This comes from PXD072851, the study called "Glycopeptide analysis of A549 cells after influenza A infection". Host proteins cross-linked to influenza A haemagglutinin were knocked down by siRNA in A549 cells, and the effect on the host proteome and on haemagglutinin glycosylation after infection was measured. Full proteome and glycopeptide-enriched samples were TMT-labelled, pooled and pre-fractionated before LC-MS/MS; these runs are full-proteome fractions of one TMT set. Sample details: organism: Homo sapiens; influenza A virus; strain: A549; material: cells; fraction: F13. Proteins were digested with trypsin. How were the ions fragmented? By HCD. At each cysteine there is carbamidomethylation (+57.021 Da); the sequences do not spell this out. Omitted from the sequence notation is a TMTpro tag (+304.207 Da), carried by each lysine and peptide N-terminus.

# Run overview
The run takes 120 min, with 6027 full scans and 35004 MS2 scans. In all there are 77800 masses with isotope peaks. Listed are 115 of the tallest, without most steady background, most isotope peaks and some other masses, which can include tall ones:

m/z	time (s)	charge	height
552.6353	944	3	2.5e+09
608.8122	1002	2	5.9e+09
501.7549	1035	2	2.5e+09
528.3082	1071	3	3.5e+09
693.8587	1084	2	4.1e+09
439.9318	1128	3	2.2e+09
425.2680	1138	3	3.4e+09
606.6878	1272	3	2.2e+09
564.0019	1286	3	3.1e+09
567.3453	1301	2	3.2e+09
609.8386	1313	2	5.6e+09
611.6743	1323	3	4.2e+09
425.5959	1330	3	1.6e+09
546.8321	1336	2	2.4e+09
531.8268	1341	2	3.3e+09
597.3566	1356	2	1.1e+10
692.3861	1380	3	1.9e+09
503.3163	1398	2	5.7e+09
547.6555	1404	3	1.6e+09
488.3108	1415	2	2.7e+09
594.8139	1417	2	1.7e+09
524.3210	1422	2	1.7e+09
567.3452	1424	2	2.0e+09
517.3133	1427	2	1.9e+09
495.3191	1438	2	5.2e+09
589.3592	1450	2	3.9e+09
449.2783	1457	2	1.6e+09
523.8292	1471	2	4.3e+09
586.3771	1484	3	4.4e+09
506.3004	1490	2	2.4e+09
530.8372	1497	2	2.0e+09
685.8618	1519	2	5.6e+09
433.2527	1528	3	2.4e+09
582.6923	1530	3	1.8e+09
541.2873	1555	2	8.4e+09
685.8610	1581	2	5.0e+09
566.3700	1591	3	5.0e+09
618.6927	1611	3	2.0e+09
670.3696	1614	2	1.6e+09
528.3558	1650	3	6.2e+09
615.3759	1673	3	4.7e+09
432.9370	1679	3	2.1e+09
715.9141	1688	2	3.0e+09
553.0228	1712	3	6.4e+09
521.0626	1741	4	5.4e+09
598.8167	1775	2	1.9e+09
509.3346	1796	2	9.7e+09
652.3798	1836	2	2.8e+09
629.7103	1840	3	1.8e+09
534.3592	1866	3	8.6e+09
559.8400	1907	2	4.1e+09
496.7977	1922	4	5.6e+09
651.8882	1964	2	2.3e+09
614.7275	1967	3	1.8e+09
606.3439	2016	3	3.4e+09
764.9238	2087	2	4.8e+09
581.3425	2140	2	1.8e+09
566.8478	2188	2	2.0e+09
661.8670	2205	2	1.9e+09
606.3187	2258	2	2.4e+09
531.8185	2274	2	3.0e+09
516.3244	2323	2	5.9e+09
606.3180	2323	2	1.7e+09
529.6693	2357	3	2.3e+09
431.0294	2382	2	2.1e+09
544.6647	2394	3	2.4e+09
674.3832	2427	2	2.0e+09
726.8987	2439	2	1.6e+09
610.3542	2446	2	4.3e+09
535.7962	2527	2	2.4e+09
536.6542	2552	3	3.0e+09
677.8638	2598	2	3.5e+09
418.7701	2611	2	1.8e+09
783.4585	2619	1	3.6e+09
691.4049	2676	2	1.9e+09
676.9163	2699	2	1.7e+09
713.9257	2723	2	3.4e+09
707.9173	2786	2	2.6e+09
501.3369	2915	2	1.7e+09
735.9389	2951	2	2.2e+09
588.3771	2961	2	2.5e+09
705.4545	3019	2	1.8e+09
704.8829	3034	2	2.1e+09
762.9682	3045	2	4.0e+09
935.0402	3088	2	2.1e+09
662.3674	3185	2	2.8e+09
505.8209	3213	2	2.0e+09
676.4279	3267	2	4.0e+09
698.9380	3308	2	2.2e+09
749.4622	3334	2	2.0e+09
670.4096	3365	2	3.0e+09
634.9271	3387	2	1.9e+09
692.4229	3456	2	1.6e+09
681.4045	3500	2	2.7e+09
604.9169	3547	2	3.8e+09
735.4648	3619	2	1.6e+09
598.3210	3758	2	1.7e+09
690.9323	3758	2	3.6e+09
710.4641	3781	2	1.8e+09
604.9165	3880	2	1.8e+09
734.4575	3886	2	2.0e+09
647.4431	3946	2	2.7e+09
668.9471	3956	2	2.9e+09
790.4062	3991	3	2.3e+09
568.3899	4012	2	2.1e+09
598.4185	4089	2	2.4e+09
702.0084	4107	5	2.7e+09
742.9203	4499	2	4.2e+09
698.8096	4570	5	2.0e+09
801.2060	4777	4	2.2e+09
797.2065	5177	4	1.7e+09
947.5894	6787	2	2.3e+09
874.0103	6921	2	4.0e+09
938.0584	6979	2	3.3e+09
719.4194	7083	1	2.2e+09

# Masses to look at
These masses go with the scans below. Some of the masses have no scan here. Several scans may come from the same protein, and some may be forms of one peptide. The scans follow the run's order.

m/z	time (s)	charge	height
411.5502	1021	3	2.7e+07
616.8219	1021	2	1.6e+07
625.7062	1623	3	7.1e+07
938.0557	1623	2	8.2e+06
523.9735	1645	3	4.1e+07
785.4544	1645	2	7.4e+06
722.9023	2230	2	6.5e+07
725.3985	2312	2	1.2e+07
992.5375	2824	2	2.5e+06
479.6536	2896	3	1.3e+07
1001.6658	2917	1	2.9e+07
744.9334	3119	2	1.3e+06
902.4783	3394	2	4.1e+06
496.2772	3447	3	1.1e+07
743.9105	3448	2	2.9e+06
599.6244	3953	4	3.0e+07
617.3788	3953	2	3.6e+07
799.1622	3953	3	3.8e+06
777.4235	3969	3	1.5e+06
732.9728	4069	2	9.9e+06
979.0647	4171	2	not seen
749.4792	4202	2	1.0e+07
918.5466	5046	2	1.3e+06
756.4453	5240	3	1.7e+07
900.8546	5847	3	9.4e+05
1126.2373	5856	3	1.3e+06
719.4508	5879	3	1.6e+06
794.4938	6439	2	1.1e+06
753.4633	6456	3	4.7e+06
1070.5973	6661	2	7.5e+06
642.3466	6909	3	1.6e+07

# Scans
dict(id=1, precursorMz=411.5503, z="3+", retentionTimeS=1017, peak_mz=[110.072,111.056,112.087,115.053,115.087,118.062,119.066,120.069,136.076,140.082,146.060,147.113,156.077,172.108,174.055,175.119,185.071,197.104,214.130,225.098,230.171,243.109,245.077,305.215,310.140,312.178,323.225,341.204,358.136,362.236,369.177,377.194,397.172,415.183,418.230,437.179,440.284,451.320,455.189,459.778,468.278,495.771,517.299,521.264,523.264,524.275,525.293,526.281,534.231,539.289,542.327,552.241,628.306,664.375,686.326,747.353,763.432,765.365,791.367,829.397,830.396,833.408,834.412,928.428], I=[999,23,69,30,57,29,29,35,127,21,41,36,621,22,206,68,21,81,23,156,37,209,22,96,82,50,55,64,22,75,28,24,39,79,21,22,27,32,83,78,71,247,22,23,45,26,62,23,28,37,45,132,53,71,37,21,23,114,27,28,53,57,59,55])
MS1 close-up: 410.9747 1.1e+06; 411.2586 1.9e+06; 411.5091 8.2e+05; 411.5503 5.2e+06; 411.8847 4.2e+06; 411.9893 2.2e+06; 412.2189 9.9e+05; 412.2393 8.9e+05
Best candidate: YGRPPDSH [firm]
From: Serine/arginine-rich splicing factor 2 (SRSF2, Q01130)
Identified fragments: 156.077 is y1, 243.109 is y2, 358.136 is y3, 455.189 is y4, 552.241 is y5, 765.365 is y7, 468.278 is b1, 341.204 is b3++, 495.771 is b6++, 539.289 is b7++, 225.098 is y2-H2O, 437.179 is y4-H2O, 534.231 is y5-H2O, 747.353 is y7-H2O, 664.375 is b3-NH3, 440.284 is a1, 214.130 is GR internal, 310.140 is PPD internal, 397.172 is PPDS internal, 110.072 is immonium H, 112.087 is immonium R-NH3, 136.076 is immonium Y, 305.215 is whole tag

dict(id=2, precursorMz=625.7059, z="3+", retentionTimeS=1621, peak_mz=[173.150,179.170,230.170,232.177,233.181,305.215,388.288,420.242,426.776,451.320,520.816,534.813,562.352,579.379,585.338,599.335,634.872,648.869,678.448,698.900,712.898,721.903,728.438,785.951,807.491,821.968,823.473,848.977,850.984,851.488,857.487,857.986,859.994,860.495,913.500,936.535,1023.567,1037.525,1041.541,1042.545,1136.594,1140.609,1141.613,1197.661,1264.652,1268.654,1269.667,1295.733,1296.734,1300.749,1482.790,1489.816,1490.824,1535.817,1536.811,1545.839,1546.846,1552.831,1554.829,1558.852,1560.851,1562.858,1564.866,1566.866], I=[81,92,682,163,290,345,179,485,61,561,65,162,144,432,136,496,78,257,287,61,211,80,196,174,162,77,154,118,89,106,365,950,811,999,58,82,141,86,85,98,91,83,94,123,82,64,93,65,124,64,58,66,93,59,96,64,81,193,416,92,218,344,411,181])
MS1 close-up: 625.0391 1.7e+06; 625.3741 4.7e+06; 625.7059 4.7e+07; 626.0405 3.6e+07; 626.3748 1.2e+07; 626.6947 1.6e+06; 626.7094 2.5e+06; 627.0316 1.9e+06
Best candidate: DKSEEVQK [firm]
From: Desmoplakin (DSP, P15924)
Identified fragments: 451.320 is y1, 579.379 is y2, 678.448 is y3, 807.491 is y4, 936.535 is y5, 1023.567 is y6, 728.438 is y7++, 420.242 is b1, 426.776 is b2++, 534.813 is b4++, 1197.661 is b5, 599.335 is b5++, 1296.734 is b6, 648.869 is b6++, 712.898 is b7++, 562.352 is y2-NH3, 305.215 is whole tag

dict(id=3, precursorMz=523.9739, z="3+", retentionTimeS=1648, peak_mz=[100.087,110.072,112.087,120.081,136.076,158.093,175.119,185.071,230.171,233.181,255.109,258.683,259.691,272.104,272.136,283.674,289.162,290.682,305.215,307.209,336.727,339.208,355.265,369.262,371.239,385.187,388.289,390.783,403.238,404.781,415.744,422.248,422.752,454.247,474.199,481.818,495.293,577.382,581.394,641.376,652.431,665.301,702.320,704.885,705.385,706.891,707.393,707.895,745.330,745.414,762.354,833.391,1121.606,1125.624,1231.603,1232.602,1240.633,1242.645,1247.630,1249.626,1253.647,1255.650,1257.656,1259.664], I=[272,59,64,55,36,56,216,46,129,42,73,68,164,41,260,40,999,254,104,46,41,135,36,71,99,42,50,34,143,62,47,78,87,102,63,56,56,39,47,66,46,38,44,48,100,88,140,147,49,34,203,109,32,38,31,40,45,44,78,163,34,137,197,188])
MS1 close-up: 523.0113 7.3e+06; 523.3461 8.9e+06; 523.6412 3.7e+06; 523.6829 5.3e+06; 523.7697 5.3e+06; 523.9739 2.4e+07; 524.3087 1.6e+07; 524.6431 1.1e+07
Best candidate: KAPGFGDNR [firm]
From: 60 kDa heat shock protein, mitochondrial (HSPD1, P10809)
Identified fragments: 175.119 is y1, 289.162 is y2, 665.301 is y6, 762.354 is y7, 833.391 is y8, 369.262 is b1++, 404.781 is b2++, 481.818 is b4++, 641.376 is b7++, 158.093 is y1-NH3, 272.136 is y2-NH3, 745.330 is y7-NH3, 474.199 is PGFGD internal, 112.087 is immonium R-NH3, 120.081 is immonium F, 305.215 is whole tag

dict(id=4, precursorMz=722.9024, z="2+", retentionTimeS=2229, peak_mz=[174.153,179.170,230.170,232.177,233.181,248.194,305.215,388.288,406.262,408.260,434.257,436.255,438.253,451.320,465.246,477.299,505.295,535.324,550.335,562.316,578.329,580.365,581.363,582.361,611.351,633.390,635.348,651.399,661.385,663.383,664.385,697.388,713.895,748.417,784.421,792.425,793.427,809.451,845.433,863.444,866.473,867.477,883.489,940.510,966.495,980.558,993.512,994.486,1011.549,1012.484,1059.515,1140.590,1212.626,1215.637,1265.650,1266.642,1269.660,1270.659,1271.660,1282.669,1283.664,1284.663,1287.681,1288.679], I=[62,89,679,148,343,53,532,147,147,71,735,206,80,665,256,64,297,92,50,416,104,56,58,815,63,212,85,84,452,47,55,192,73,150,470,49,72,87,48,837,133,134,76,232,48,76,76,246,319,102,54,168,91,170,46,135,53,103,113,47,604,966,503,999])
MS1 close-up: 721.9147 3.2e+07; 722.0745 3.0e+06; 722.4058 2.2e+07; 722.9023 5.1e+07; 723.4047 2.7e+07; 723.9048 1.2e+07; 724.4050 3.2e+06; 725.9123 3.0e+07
Best candidate: EAGVSDMK [firm]
From: Podocalyxin (PODXL, O00592)
Identified fragments: 451.320 is y1, 582.361 is y2, 697.388 is y3, 784.421 is y4, 883.489 is y5, 940.510 is y6, 1011.549 is y7, 434.257 is b1, 505.295 is b2, 562.316 is b3, 661.385 is b4, 748.417 is b5, 863.444 is b6, 994.486 is b7, 845.433 is b6-H2O, 406.262 is a1, 477.299 is a2, 633.390 is a4, 966.495 is a7, 713.895 is precursor-H2O++, 305.215 is whole tag

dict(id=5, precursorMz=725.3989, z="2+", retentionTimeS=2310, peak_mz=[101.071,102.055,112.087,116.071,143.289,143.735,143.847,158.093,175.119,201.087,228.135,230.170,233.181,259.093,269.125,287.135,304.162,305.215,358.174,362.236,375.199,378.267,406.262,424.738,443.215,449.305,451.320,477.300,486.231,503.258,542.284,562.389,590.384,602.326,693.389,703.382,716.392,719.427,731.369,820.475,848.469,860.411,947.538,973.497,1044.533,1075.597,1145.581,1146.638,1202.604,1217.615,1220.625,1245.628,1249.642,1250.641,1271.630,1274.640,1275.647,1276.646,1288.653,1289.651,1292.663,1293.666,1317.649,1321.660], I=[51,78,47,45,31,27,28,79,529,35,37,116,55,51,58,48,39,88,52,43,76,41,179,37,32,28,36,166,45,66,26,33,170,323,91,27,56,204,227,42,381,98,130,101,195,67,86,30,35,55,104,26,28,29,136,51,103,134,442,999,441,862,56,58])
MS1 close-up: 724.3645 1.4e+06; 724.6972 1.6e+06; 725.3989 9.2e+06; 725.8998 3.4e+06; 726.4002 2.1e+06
Best candidate: TAIEEVQAER [firm]
From: Prolyl 3-hydroxylase 1 (P3H1, Q32P28)
Identified fragments: 175.119 is y1, 304.162 is y2, 375.199 is y3, 503.258 is y4, 602.326 is y5, 731.369 is y6, 860.411 is y7, 973.497 is y8, 1044.533 is y9, 406.262 is b1, 477.300 is b2, 590.384 is b3, 719.427 is b4, 848.469 is b5, 947.538 is b6, 1075.597 is b7, 1146.638 is b8, 158.093 is y1-NH3, 287.135 is y2-NH3, 358.174 is y3-NH3, 486.231 is y4-NH3, 378.267 is a1, 449.305 is a2, 562.389 is a3, 820.475 is a5, 716.392 is precursor-H2O++, 201.087 is AE internal, 228.135 is VQ internal, 259.093 is EE internal, 443.215 is AIEE internal, 101.071 is immonium Q, 102.055 is immonium E, 112.087 is immonium R-NH3, 305.215 is whole tag

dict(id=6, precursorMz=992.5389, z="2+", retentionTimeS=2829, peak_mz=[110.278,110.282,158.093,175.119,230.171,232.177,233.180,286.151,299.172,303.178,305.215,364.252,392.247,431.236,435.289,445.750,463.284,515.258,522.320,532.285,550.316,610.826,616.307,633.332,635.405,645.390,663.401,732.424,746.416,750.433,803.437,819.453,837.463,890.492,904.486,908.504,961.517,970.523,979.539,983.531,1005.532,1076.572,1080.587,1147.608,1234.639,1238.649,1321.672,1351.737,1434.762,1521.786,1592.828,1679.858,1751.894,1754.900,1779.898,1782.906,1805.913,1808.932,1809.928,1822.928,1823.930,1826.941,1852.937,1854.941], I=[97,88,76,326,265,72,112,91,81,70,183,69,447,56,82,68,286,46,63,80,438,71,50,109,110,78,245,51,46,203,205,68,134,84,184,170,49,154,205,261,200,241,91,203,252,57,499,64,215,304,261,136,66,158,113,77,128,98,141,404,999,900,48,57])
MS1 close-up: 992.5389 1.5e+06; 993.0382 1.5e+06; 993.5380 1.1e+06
Best candidate: SASLSSAATTGLTTQQR [firm]
From: Dual E2 ubiquitin-conjugating enzyme/E3 ubiquitin-protein ligase BIRC6 (BIRC6, Q9NR09)
Identified fragments: 175.119 is y1, 303.178 is y2, 431.236 is y3, 532.285 is y4, 633.332 is y5, 746.416 is y6, 803.437 is y7, 904.486 is y8, 1005.532 is y9, 1076.572 is y10, 1147.608 is y11, 1234.639 is y12, 1321.672 is y13, 1434.762 is y14, 1521.786 is y15, 1592.828 is y16, 392.247 is b1, 463.284 is b2, 550.316 is b3, 663.401 is b4, 750.433 is b5, 837.463 is b6, 908.504 is b7, 979.539 is b8, 1080.587 is b9, 1238.649 is b11, 1351.737 is b12, 158.093 is y1-NH3, 286.151 is y2-NH3, 515.258 is y4-NH3, 616.307 is y5-NH3, 645.390 is b4-H2O, 732.424 is b5-H2O, 819.453 is b6-H2O, 890.492 is b7-H2O, 364.252 is a1, 435.289 is a2, 522.320 is a3, 635.405 is a4, 983.531 is precursor-H2O++, 305.215 is whole tag

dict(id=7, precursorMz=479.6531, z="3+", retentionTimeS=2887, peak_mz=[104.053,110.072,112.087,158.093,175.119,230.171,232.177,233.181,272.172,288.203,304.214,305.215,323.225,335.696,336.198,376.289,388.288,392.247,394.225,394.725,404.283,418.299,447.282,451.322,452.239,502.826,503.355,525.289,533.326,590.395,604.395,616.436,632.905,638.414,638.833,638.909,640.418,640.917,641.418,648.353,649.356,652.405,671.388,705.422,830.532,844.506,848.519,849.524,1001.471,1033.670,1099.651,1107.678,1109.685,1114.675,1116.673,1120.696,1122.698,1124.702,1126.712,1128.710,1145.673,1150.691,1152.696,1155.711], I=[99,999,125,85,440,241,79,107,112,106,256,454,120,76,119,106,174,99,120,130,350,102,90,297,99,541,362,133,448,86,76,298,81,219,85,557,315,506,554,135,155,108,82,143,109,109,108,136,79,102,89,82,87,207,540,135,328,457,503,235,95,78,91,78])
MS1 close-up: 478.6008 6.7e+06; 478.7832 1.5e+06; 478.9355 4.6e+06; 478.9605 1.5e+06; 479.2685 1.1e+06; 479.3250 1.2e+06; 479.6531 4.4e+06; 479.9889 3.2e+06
Best candidate: VVLVDRK [good]
From: Desmoplakin (DSP, P15924)
Identified fragments: 451.322 is y1, 304.214 is y2++, 1033.670 is y6, 404.283 is b1, 503.355 is b2, 616.436 is b3, 830.532 is b5, 590.395 is y2-NH3, 705.422 is y3-NH3, 376.289 is a1, 112.087 is immonium R-NH3, 305.215 is whole tag

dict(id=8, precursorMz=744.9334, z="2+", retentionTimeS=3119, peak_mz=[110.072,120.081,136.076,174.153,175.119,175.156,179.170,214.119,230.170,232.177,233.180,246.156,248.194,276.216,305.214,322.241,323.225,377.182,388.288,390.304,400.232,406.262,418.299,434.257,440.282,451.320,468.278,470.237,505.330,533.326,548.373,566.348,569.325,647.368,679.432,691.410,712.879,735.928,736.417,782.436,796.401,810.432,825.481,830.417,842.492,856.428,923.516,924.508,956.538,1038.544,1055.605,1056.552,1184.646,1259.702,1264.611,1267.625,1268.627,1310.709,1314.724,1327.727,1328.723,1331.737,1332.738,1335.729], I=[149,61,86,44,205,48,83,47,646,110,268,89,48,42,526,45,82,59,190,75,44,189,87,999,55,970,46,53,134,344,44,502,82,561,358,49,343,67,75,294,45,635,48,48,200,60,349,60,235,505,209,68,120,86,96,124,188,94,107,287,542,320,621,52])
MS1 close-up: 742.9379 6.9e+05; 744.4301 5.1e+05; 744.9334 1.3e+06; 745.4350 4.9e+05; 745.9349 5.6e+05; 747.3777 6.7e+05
Best candidate: EVNYIDK [firm]
From: Quinone oxidoreductase (CRYZ, Q08257)
Identified fragments: 451.320 is y1, 566.348 is y2, 679.432 is y3, 842.492 is y4, 956.538 is y5, 1055.605 is y6, 434.257 is b1, 533.326 is b2, 647.368 is b3, 810.432 is b4, 923.516 is b5, 1038.544 is b6, 406.262 is a1, 505.330 is a2, 782.436 is a4, 735.928 is precursor-H2O++, 736.417 is precursor-NH3++, 214.119 is VN internal, 377.182 is VNY internal, 136.076 is immonium Y, 305.214 is whole tag

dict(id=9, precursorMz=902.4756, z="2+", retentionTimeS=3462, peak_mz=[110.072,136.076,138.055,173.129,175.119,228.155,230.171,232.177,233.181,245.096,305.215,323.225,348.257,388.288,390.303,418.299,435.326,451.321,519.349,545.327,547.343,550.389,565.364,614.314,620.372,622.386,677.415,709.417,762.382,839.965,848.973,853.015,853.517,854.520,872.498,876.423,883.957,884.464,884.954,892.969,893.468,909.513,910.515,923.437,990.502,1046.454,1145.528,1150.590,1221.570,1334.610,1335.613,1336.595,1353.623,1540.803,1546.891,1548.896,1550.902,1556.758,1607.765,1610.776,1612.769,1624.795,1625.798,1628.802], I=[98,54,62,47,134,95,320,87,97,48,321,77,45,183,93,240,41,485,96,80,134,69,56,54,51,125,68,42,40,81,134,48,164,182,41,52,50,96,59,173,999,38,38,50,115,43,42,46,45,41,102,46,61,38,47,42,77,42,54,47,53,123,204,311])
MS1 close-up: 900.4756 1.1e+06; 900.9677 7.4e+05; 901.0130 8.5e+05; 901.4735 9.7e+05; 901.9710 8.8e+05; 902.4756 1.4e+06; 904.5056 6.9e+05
Best candidate: none found

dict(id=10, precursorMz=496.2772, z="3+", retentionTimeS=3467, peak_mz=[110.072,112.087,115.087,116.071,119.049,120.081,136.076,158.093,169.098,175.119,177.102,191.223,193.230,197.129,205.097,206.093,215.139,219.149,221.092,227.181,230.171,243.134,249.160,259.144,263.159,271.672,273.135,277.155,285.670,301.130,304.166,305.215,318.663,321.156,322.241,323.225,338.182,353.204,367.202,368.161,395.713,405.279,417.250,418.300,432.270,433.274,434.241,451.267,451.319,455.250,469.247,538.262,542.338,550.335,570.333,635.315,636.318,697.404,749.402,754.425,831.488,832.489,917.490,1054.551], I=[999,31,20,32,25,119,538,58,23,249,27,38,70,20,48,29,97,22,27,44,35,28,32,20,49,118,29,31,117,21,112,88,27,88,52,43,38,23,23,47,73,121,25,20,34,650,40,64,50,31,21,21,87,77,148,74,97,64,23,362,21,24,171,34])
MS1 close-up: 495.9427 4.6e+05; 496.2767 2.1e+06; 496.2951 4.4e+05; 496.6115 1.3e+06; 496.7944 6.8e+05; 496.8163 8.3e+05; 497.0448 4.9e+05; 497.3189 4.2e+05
Best candidate: QHYGFVLYR [firm]
From: Beta-galactosidase (GLB1, P16278)
Identified fragments: 175.119 is y1, 338.182 is y2, 451.267 is y3, 550.335 is y4, 697.404 is y5, 754.425 is y6, 917.490 is y7, 1054.551 is y8, 433.274 is b1, 570.333 is b2, 285.670 is b2++, 367.202 is b3++, 395.713 is b4++, 469.247 is b5++, 158.093 is y1-NH3, 321.156 is y2-NH3, 434.241 is y3-NH3, 277.155 is b2-NH3++, 405.279 is a1, 542.338 is a2, 177.102 is GF-CO internal, 205.097 is GF internal, 221.092 is YG internal, 273.135 is HY-CO internal, 301.130 is HY internal, 304.166 is GFV internal, 368.161 is YGF internal, 417.250 is GFVL internal, 110.072 is immonium H, 112.087 is immonium R-NH3, 120.081 is immonium F, 136.076 is immonium Y, 305.215 is whole tag

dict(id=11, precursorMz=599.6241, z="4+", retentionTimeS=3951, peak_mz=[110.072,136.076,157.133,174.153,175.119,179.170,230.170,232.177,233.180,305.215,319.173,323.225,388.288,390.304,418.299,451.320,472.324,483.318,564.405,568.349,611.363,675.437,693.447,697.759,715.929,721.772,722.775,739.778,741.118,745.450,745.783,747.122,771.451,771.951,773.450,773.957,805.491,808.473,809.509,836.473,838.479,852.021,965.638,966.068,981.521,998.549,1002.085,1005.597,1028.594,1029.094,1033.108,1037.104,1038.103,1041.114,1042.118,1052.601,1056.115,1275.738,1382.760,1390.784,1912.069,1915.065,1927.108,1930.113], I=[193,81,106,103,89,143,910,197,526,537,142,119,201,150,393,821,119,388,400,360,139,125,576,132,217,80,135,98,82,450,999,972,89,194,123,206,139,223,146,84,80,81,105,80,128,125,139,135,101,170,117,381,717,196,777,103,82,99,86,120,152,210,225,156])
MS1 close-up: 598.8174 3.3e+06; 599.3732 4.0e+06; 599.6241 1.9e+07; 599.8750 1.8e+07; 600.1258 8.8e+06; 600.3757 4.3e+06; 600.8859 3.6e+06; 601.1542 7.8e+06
Best candidate: LKDKW(+3.99)DELK [good]
From: Podocalyxin (PODXL, O00592)
Identified fragments: 451.320 is y1, 564.405 is y2, 693.447 is y3, 808.473 is y4, 998.549 is y5, 715.929 is y6++, 773.450 is y7++, 418.299 is b1, 965.638 is b3, 483.318 is b3++, 852.021 is b6++, 568.349 is b6+++, 611.363 is b7+++, 675.437 is y3-H2O, 981.521 is y5-NH3, 390.304 is a1, 305.215 is whole tag, 773.957 is y7++ M+1

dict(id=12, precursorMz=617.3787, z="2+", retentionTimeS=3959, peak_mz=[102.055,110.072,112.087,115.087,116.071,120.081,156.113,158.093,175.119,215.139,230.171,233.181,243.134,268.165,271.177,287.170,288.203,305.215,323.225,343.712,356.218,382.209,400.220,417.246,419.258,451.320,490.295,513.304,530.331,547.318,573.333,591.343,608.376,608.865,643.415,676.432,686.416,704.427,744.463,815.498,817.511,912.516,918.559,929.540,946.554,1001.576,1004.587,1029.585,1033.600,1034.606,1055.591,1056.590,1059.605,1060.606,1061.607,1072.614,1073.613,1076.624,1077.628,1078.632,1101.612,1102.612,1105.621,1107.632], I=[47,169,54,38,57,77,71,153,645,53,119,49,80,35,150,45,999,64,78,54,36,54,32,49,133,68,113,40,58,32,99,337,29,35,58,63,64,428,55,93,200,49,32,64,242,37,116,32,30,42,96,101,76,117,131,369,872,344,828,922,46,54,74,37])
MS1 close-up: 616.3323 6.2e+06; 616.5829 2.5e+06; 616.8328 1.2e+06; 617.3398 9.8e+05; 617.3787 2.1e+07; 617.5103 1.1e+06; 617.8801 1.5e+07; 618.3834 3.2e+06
Best candidate: NATILELR [firm]
From: Desmoplakin (DSP, P15924)
Identified fragments: 175.119 is y1, 288.203 is y2, 417.246 is y3, 530.331 is y4, 643.415 is y5, 744.463 is y6, 815.498 is y7, 419.258 is b1, 490.295 is b2, 591.343 is b3, 704.427 is b4, 817.511 is b5, 946.554 is b6, 158.093 is y1-NH3, 271.177 is y2-NH3, 400.220 is y3-NH3, 513.304 is y4-NH3, 573.333 is b3-H2O, 686.416 is b4-H2O, 676.432 is a4, 918.559 is a6, 608.376 is precursor-H2O++, 608.865 is precursor-NH3++, 215.139 is TI internal, 243.134 is LE internal, 356.218 is ILE internal, 102.055 is immonium E, 112.087 is immonium R-NH3, 305.215 is whole tag

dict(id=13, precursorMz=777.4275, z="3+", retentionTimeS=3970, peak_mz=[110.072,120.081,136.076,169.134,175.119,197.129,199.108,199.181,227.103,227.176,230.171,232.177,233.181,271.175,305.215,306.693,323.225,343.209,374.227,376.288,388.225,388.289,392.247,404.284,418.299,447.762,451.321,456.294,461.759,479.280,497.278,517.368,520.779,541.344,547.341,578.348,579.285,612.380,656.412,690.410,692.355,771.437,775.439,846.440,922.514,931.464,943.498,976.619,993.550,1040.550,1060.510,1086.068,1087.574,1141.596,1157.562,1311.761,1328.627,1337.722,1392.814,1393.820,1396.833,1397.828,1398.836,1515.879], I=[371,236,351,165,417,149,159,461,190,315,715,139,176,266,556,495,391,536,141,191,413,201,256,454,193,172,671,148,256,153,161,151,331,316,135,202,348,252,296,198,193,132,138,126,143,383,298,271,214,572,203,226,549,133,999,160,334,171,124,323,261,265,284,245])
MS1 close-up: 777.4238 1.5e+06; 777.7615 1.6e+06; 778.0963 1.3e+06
Best candidate: VHAYFAPVTPPTAVAGSGQR [firm]
From: F-box/LRR-repeat protein 2 (FBXL2, Q9UKC9)
Identified fragments: 175.119 is y1, 846.440 is y9, 943.498 is y10, 1040.550 is y11, 520.779 is y11++, 1141.596 is y12, 1337.722 is y14, 404.284 is b1, 541.344 is b2, 271.175 is b2++, 612.380 is b3, 306.693 is b3++, 775.439 is b4, 388.225 is b4++, 922.514 is b5, 461.759 is b5++, 993.550 is b6, 497.278 is b6++, 376.288 is a1, 110.072 is immonium H, 120.081 is immonium F, 136.076 is immonium Y, 305.215 is whole tag

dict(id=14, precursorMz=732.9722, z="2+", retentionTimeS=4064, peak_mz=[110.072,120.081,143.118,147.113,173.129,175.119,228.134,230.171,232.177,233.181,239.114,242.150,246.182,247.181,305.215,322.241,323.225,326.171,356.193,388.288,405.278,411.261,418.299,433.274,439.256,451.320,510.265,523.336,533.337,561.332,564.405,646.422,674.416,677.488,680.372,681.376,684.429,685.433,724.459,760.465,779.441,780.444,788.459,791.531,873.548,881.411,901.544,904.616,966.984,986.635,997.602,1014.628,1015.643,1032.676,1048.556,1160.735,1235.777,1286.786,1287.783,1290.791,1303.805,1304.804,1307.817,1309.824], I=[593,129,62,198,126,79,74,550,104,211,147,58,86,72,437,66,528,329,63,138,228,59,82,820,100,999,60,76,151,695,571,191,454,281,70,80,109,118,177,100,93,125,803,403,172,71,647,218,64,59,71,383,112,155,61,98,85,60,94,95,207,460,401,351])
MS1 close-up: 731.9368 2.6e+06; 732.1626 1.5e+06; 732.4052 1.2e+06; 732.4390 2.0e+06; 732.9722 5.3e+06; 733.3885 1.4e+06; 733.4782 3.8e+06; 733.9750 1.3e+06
Best candidate: QQLNLLK [firm]
From: Dual E2 ubiquitin-conjugating enzyme/E3 ubiquitin-protein ligase BIRC6 (BIRC6, Q9NR09)
Identified fragments: 451.320 is y1, 564.405 is y2, 677.488 is y3, 791.531 is y4, 904.616 is y5, 1032.676 is y6, 433.274 is b1, 561.332 is b2, 674.416 is b3, 788.459 is b4, 901.544 is b5, 1014.628 is b6, 1015.643 is y6-NH3, 997.602 is b6-NH3, 405.278 is a1, 533.337 is a2, 646.422 is a3, 760.465 is a4, 873.548 is a5, 986.635 is a6, 724.459 is precursor-NH3++, 228.134 is LN internal, 242.150 is QL internal, 356.193 is QLN internal, 305.215 is whole tag

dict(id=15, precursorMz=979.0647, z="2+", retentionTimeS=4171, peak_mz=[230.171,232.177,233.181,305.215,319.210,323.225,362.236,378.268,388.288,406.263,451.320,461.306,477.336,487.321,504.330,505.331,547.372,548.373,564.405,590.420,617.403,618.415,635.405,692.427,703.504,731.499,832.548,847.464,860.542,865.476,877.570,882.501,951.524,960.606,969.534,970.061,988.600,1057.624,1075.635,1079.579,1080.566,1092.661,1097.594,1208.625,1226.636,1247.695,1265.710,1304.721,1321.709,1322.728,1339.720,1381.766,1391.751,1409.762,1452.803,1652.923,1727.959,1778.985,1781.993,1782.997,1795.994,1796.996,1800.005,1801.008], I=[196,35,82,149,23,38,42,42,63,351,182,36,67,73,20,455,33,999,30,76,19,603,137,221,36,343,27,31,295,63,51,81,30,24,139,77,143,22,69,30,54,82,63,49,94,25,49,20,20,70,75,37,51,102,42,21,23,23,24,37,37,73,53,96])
Best candidate: TVIIEQSW(+3.99)GSPK [good]
From: 60 kDa heat shock protein, mitochondrial (HSPD1, P10809)
Identified fragments: 451.320 is y1, 548.373 is y2, 635.405 is y3, 692.427 is y4, 882.501 is y5, 969.534 is y6, 1097.594 is y7, 1226.636 is y8, 1339.720 is y9, 1452.803 is y10, 406.263 is b1, 505.331 is b2, 618.415 is b3, 731.499 is b4, 860.542 is b5, 988.600 is b6, 1075.635 is b7, 1265.710 is b8, 1322.728 is b9, 1409.762 is b10, 865.476 is y5-NH3, 951.524 is y6-H2O, 1079.579 is y7-H2O, 1080.566 is y7-NH3, 1208.625 is y8-H2O, 1321.709 is y9-H2O, 487.321 is b2-H2O, 1057.624 is b7-H2O, 1247.695 is b8-H2O, 1304.721 is b9-H2O, 1391.751 is b10-H2O, 378.268 is a1, 477.336 is a2, 590.420 is a3, 703.504 is a4, 832.548 is a5, 960.606 is a6, 1381.766 is a10, 970.061 is precursor-H2O++, 305.215 is whole tag

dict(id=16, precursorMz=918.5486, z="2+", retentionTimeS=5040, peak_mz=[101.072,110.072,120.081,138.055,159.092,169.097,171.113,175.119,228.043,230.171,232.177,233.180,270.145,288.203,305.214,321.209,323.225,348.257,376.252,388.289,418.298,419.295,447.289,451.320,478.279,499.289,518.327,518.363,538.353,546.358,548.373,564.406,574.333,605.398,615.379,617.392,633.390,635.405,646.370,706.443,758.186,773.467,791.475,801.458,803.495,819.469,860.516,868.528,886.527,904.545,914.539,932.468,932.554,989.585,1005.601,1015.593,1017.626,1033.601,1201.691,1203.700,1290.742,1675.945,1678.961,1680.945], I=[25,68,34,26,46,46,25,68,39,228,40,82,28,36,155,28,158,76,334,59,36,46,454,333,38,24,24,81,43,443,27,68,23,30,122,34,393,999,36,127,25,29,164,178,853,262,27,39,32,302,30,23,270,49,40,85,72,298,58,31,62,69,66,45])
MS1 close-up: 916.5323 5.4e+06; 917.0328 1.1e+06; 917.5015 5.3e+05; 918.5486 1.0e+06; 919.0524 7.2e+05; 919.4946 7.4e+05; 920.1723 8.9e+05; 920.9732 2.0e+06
Best candidate: AAVSWLTPAPSK [firm]
From: Interferon-stimulated 20 kDa exonuclease-like 2 (ISG20L2, Q9H9L3)
Identified fragments: 451.320 is y1, 538.353 is y2, 635.405 is y3, 706.443 is y4, 803.495 is y5, 904.545 is y6, 1017.626 is y7, 1203.700 is y8, 1290.742 is y9, 376.252 is b1, 447.289 is b2, 546.358 is b3, 633.390 is b4, 819.469 is b5, 932.554 is b6, 1033.601 is b7, 1201.691 is b9, 617.392 is y3-H2O, 886.527 is y6-H2O, 615.379 is b4-H2O, 801.458 is b5-H2O, 914.539 is b6-H2O, 1015.593 is b7-H2O, 348.257 is a1, 419.295 is a2, 518.363 is a3, 605.398 is a4, 791.475 is a5, 1005.601 is a7, 169.097 is PA internal, 171.113 is AV internal, 270.145 is TPA internal, 159.092 is immonium W, 305.214 is whole tag

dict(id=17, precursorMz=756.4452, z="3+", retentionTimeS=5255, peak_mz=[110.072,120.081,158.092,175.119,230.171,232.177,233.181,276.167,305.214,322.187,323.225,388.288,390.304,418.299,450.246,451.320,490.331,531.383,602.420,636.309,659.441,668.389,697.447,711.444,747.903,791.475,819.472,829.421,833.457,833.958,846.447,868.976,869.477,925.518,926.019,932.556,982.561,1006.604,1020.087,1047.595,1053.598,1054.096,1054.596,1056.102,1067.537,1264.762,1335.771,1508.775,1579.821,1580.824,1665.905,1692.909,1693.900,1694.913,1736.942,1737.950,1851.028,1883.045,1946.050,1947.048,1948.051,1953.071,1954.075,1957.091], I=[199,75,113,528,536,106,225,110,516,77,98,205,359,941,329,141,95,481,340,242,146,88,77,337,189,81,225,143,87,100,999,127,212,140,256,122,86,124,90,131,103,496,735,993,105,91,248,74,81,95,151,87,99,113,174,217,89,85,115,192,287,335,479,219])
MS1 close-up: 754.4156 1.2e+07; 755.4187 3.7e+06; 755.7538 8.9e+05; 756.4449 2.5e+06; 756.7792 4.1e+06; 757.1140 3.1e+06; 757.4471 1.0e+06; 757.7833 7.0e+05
Best candidate: LIAGCIGKPLGEQFR [firm]
From: Exportin-5 (XPO5, Q9HAV4)
Identified fragments: 175.119 is y1, 322.187 is y2, 450.246 is y3, 636.309 is y5, 846.447 is y7, 1335.771 is y9, 668.389 is y9++, 1665.905 is y12, 833.457 is y12++, 1736.942 is y13, 868.976 is y13++, 925.518 is y14++, 418.299 is b1, 531.383 is b2, 602.420 is b3, 659.441 is b4, 819.472 is b5, 932.556 is b6, 711.444 is b8++, 158.092 is y1-NH3, 829.421 is y7-NH3, 390.304 is a1, 791.475 is a5, 490.331 is GK internal, 120.081 is immonium F, 305.214 is whole tag, 833.958 is y12++ M+1, 869.477 is y13++ M+1, 926.019 is y14++ M+1, 1737.950 is y13 M+1

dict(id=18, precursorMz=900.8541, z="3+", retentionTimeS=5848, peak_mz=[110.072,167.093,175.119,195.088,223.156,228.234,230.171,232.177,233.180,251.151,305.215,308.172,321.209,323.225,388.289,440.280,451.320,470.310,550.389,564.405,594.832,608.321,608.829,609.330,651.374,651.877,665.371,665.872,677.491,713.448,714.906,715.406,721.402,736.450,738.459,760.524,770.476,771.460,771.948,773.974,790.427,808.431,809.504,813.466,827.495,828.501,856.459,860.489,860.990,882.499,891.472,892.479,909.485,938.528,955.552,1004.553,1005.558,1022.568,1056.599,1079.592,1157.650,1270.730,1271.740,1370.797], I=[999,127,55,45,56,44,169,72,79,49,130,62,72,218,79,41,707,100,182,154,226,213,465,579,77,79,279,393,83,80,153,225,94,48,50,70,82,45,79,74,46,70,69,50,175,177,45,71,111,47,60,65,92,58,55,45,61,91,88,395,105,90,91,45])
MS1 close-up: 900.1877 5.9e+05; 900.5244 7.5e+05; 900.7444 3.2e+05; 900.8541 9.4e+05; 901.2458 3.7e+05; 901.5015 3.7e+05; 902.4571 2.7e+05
Best candidate: TSDISTLGHLVITTQGGYVK selected as M+2 [firm]
From: Dual E2 ubiquitin-conjugating enzyme/E3 ubiquitin-protein ligase BIRC6 (BIRC6, Q9NR09)
Identified fragments: 451.320 is y1, 550.389 is y2, 713.448 is y3, 770.476 is y4, 827.495 is y5, 955.552 is y6, 1056.599 is y7, 1157.650 is y8, 1270.730 is y9, 608.321 is b3, 721.402 is b4, 808.431 is b5, 909.485 is b6, 1022.568 is b7, 1079.592 is b8, 608.829 is b9++, 665.371 is b10++, 714.906 is b11++, 938.528 is y6-NH3, 790.427 is b5-H2O, 891.472 is b6-H2O, 1004.553 is b7-H2O, 167.093 is GH-CO internal, 195.088 is GH internal, 223.156 is HL-CO internal, 251.151 is HL internal, 308.172 is LGH internal, 110.072 is immonium H, 305.215 is whole tag, 609.330 is b9++ M+1, 665.872 is b10++ M+1, 715.406 is b11++ M+1, 828.501 is y5 M+1, 892.479 is b6-H2O M+1, 1005.558 is b7-H2O M+1, 1271.740 is y9 M+1

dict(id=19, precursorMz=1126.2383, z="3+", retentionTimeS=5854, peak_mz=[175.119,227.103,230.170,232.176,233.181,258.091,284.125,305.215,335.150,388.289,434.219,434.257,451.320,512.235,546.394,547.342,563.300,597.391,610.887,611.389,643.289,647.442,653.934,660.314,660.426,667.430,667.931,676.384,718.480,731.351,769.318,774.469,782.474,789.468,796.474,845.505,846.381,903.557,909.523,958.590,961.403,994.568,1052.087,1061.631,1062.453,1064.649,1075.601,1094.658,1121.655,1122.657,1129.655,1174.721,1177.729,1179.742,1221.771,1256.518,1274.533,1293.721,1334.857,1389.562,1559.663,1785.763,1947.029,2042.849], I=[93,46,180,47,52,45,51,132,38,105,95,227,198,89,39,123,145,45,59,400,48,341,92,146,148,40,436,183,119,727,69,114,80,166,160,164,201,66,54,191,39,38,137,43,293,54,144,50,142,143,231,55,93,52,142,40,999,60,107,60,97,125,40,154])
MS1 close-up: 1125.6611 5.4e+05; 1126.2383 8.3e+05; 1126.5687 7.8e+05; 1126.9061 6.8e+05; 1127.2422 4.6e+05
Best candidate: EELLKLPCPEGLDPDTDDAPEVCR [firm]
From: Dual E2 ubiquitin-conjugating enzyme/E3 ubiquitin-protein ligase BIRC6 (BIRC6, Q9NR09)
Identified fragments: 175.119 is y1, 335.150 is y2, 434.219 is y3, 660.314 is y5, 731.351 is y6, 846.381 is y7, 961.403 is y8, 1062.453 is y9, 1274.533 is y11, 1389.562 is y12, 1559.663 is y14, 1785.763 is y16, 2042.849 is y18, 434.257 is b1, 563.300 is b2, 676.384 is b3, 789.468 is b4, 1221.771 is b5, 611.389 is b5++, 1334.857 is b6, 667.931 is b6++, 796.474 is b8++, 909.523 is b10++, 994.568 is b12++, 1052.087 is b13++, 643.289 is y5-NH3, 1256.518 is y11-H2O, 227.103 is PE internal, 258.091 is PC internal, 284.125 is PEG internal, 512.235 is PEGLD internal, 546.394 is LK internal, 305.215 is whole tag

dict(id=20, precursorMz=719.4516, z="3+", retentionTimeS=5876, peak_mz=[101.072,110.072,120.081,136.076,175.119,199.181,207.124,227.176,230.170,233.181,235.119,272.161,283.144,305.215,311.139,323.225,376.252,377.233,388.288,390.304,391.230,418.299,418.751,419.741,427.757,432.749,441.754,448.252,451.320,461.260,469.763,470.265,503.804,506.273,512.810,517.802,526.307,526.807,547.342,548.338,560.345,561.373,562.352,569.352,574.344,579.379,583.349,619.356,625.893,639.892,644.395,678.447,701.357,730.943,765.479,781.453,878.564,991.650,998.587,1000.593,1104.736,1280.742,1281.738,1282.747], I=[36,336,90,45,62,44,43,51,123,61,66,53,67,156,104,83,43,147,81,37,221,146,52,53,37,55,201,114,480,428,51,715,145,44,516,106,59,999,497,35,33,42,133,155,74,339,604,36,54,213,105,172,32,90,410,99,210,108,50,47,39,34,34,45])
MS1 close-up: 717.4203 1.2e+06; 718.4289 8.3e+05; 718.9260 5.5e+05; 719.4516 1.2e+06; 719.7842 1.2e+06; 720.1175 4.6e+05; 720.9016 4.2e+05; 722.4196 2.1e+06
Best candidate: IEPHTGLLLLSVQK [firm]
From: Desmoplakin (DSP, P15924)
Identified fragments: 451.320 is y1, 579.379 is y2, 678.447 is y3, 765.479 is y4, 878.564 is y5, 991.650 is y6, 1104.736 is y7, 418.299 is b1, 547.342 is b2, 644.395 is b3, 781.453 is b4, 391.230 is b4++, 441.754 is b5++, 470.265 is b6++, 526.807 is b7++, 583.349 is b8++, 639.892 is b9++, 562.352 is y2-NH3, 432.749 is b5-H2O++, 461.260 is b6-H2O++, 517.802 is b7-H2O++, 574.344 is b8-H2O++, 730.943 is b11-H2O++, 390.304 is a1, 199.181 is LL-CO internal, 207.124 is PH-CO internal, 227.176 is LL internal, 235.119 is PH internal, 272.161 is TGL internal, 506.273 is PHTGL internal, 619.356 is PHTGLL internal, 101.072 is immonium Q, 110.072 is immonium H, 305.215 is whole tag

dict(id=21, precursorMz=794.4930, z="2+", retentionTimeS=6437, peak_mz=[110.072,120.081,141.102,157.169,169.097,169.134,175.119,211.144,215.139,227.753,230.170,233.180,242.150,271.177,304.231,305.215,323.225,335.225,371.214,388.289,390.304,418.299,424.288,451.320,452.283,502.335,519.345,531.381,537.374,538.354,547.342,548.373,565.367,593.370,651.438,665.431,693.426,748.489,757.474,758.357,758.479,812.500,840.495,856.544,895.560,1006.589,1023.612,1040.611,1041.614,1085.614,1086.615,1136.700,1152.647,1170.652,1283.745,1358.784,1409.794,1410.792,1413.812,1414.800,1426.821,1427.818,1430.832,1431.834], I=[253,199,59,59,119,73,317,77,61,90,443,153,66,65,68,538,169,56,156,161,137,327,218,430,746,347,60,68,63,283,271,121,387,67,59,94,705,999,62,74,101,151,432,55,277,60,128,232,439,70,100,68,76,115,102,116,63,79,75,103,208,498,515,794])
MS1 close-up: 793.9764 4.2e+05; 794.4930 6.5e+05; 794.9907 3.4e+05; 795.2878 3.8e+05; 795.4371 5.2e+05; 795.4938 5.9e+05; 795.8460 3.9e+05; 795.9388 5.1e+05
Best candidate: FIQFPLSK [firm]
From: Beta-1,3-galactosyl-O-glycosyl-glycoprotein beta-1,6-N-acetylglucosaminyltransferase 3 (GCNT3, O95395)
Identified fragments: 451.320 is y1, 538.354 is y2, 651.438 is y3, 748.489 is y4, 895.560 is y5, 1023.612 is y6, 1136.700 is y7, 452.283 is b1, 565.367 is b2, 693.426 is b3, 840.495 is b4, 1006.589 is y6-NH3, 424.288 is a1, 537.374 is a2, 665.431 is a3, 812.500 is a4, 120.081 is immonium F, 305.215 is whole tag
Apparently also in the isolation window: LEPLVNDLTLR (2+), giving 175.119 is y1, 502.335 is y4, 547.342 is b2, 757.474 is b4, 856.544 is b5, 1040.611 is y9, 1085.614 is b7

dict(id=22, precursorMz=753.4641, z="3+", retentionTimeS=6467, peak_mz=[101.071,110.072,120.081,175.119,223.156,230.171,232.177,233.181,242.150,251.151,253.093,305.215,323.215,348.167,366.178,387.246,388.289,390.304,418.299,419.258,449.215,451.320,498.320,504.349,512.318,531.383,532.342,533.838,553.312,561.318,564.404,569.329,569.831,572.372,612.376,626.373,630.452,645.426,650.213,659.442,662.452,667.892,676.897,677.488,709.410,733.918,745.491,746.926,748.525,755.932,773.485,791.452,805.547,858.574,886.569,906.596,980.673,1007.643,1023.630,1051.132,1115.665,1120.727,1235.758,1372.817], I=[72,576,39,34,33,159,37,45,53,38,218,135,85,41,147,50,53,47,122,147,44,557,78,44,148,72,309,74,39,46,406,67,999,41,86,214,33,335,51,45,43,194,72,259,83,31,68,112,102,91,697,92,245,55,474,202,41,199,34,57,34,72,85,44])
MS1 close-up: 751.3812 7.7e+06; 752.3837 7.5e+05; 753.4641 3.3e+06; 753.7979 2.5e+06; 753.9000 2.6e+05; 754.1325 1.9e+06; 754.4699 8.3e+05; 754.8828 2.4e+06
Best candidate: NILQLHDLTTGALLK [firm]
From: Prolyl endopeptidase (PREP, P48147)
Identified fragments: 451.320 is y1, 564.404 is y2, 677.488 is y3, 748.525 is y4, 805.547 is y5, 906.596 is y6, 1007.643 is y7, 1120.727 is y8, 1235.758 is y9, 1372.817 is y10, 419.258 is b1, 532.342 is b2, 645.426 is b3, 773.485 is b4, 886.569 is b5, 1023.630 is b6, 512.318 is b6++, 569.831 is b7++, 626.373 is b8++, 676.897 is b9++, 755.932 is b11++, 791.452 is b12++, 561.318 is b7-NH3++, 667.892 is b9-H2O++, 746.926 is b11-H2O++, 504.349 is a2, 745.491 is a4, 858.574 is a5, 223.156 is LH-CO internal, 242.150 is LQ internal, 251.151 is LH internal, 253.093 is HD internal, 366.178 is LHD internal, 101.071 is immonium Q, 110.072 is immonium H, 305.215 is whole tag

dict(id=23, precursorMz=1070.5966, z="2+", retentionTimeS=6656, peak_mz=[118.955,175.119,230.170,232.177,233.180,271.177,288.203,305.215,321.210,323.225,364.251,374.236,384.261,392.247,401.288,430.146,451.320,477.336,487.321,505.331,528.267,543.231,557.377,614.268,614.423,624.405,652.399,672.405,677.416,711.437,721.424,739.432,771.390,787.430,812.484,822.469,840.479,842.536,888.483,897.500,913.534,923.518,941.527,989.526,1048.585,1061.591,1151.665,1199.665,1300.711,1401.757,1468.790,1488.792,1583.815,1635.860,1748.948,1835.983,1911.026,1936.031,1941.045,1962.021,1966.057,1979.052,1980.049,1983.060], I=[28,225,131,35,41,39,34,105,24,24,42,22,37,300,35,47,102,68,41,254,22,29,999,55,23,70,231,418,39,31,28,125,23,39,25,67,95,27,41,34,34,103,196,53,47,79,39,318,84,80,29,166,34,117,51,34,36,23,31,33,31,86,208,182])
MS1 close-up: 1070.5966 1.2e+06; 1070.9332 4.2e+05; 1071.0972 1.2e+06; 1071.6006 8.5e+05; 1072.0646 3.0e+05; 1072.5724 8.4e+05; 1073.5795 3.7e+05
Best candidate: SLFSTTPLTTDDGVLLR [firm]
From: Dual E2 ubiquitin-conjugating enzyme/E3 ubiquitin-protein ligase BIRC6 (BIRC6, Q9NR09)
Identified fragments: 175.119 is y1, 288.203 is y2, 401.288 is y3, 557.377 is y5, 672.405 is y6, 787.430 is y7, 888.483 is y8, 989.526 is y9, 1199.665 is y11, 1300.711 is y12, 1401.757 is y13, 1488.792 is y14, 1635.860 is y15, 1748.948 is y16, 392.247 is b1, 505.331 is b2, 652.399 is b3, 739.432 is b4, 840.479 is b5, 941.527 is b6, 1151.665 is b8, 1468.790 is b11, 1583.815 is b12, 1966.057 is b16, 271.177 is y2-NH3, 384.261 is y3-NH3, 487.321 is b2-H2O, 721.424 is b4-H2O, 822.469 is b5-H2O, 923.518 is b6-H2O, 364.251 is a1, 477.336 is a2, 624.405 is a3, 711.437 is a4, 812.484 is a5, 913.534 is a6, 1061.591 is precursor-H2O++, 528.267 is PLTTD internal, 305.215 is whole tag

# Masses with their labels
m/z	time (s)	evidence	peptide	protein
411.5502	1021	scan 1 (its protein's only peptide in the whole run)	YGRPPDSH	SRSF2 (rests on one peptide)
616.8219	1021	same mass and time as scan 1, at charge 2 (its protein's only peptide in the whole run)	YGRPPDSH	SRSF2 (rests on one peptide)
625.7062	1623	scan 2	DKSEEVQK	DSP
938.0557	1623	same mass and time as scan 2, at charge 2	DKSEEVQK	DSP
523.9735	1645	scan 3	KAPGFGDNR	HSPD1
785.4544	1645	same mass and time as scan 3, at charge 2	KAPGFGDNR	HSPD1
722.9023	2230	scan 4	EAGVSDMK	PODXL
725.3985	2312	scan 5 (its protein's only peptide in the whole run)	TAIEEVQAER	P3H1 (rests on one peptide)
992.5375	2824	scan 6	SASLSSAATTGLTTQQR	BIRC6
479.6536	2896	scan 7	VVLVDRK	DSP
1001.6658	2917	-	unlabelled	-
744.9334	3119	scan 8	EVNYIDK	CRYZ
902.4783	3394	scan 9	unlabelled	-
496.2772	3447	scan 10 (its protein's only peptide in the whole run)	QHYGFVLYR	GLB1 (rests on one peptide)
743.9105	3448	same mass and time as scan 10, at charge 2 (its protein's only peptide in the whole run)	QHYGFVLYR	GLB1 (rests on one peptide)
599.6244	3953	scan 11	LKDKW(+3.99)DELK	PODXL
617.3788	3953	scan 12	NATILELR	DSP
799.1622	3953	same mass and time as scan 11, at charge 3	LKDKW(+3.99)DELK	PODXL
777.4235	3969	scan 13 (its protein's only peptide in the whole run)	VHAYFAPVTPPTAVAGSGQR	FBXL2 (rests on one peptide)
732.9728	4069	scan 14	QQLNLLK	BIRC6
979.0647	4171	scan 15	TVIIEQSW(+3.99)GSPK	HSPD1
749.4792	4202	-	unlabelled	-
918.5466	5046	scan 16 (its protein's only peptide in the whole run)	AAVSWLTPAPSK	ISG20L2 (rests on one peptide)
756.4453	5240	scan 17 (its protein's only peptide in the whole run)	LIAGCIGKPLGEQFR	XPO5 (rests on one peptide)
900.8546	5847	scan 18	TSDISTLGHLVITTQGGYVK selected as M+2	BIRC6
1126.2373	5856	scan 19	EELLKLPCPEGLDPDTDDAPEVCR	BIRC6
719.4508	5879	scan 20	IEPHTGLLLLSVQK	DSP
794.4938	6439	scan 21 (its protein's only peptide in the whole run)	FIQFPLSK	GCNT3 (rests on one peptide)
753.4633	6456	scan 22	NILQLHDLTTGALLK	PREP
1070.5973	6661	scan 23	SLFSTTPLTTDDGVLLR	BIRC6
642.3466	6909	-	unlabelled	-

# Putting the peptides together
- Scans 2, 7, 12 and 20: 4 peptides of Desmoplakin (DSP, P15924). These scans cover residues 942-949, 1746-1753, 2192-2205 and 2517-2523 of its 2871 residues.
- Scans 3 and 15: 2 peptides of 60 kDa heat shock protein, mitochondrial (HSPD1, P10809). These scans cover residues 61-72 and 301-309 of its 573 residues.
- Scans 4 and 11: 2 peptides of Podocalyxin (PODXL, O00592). These scans cover residues 428-444 of its 558 residues.
- Scans 6, 14, 18, 19 and 23: 5 peptides of Dual E2 ubiquitin-conjugating enzyme/E3 ubiquitin-protein ligase BIRC6 (BIRC6, Q9NR09). These scans cover residues 894-913, 2240-2246, 3740-3756, 4219-4235 and 4806-4829 of its 4857 residues.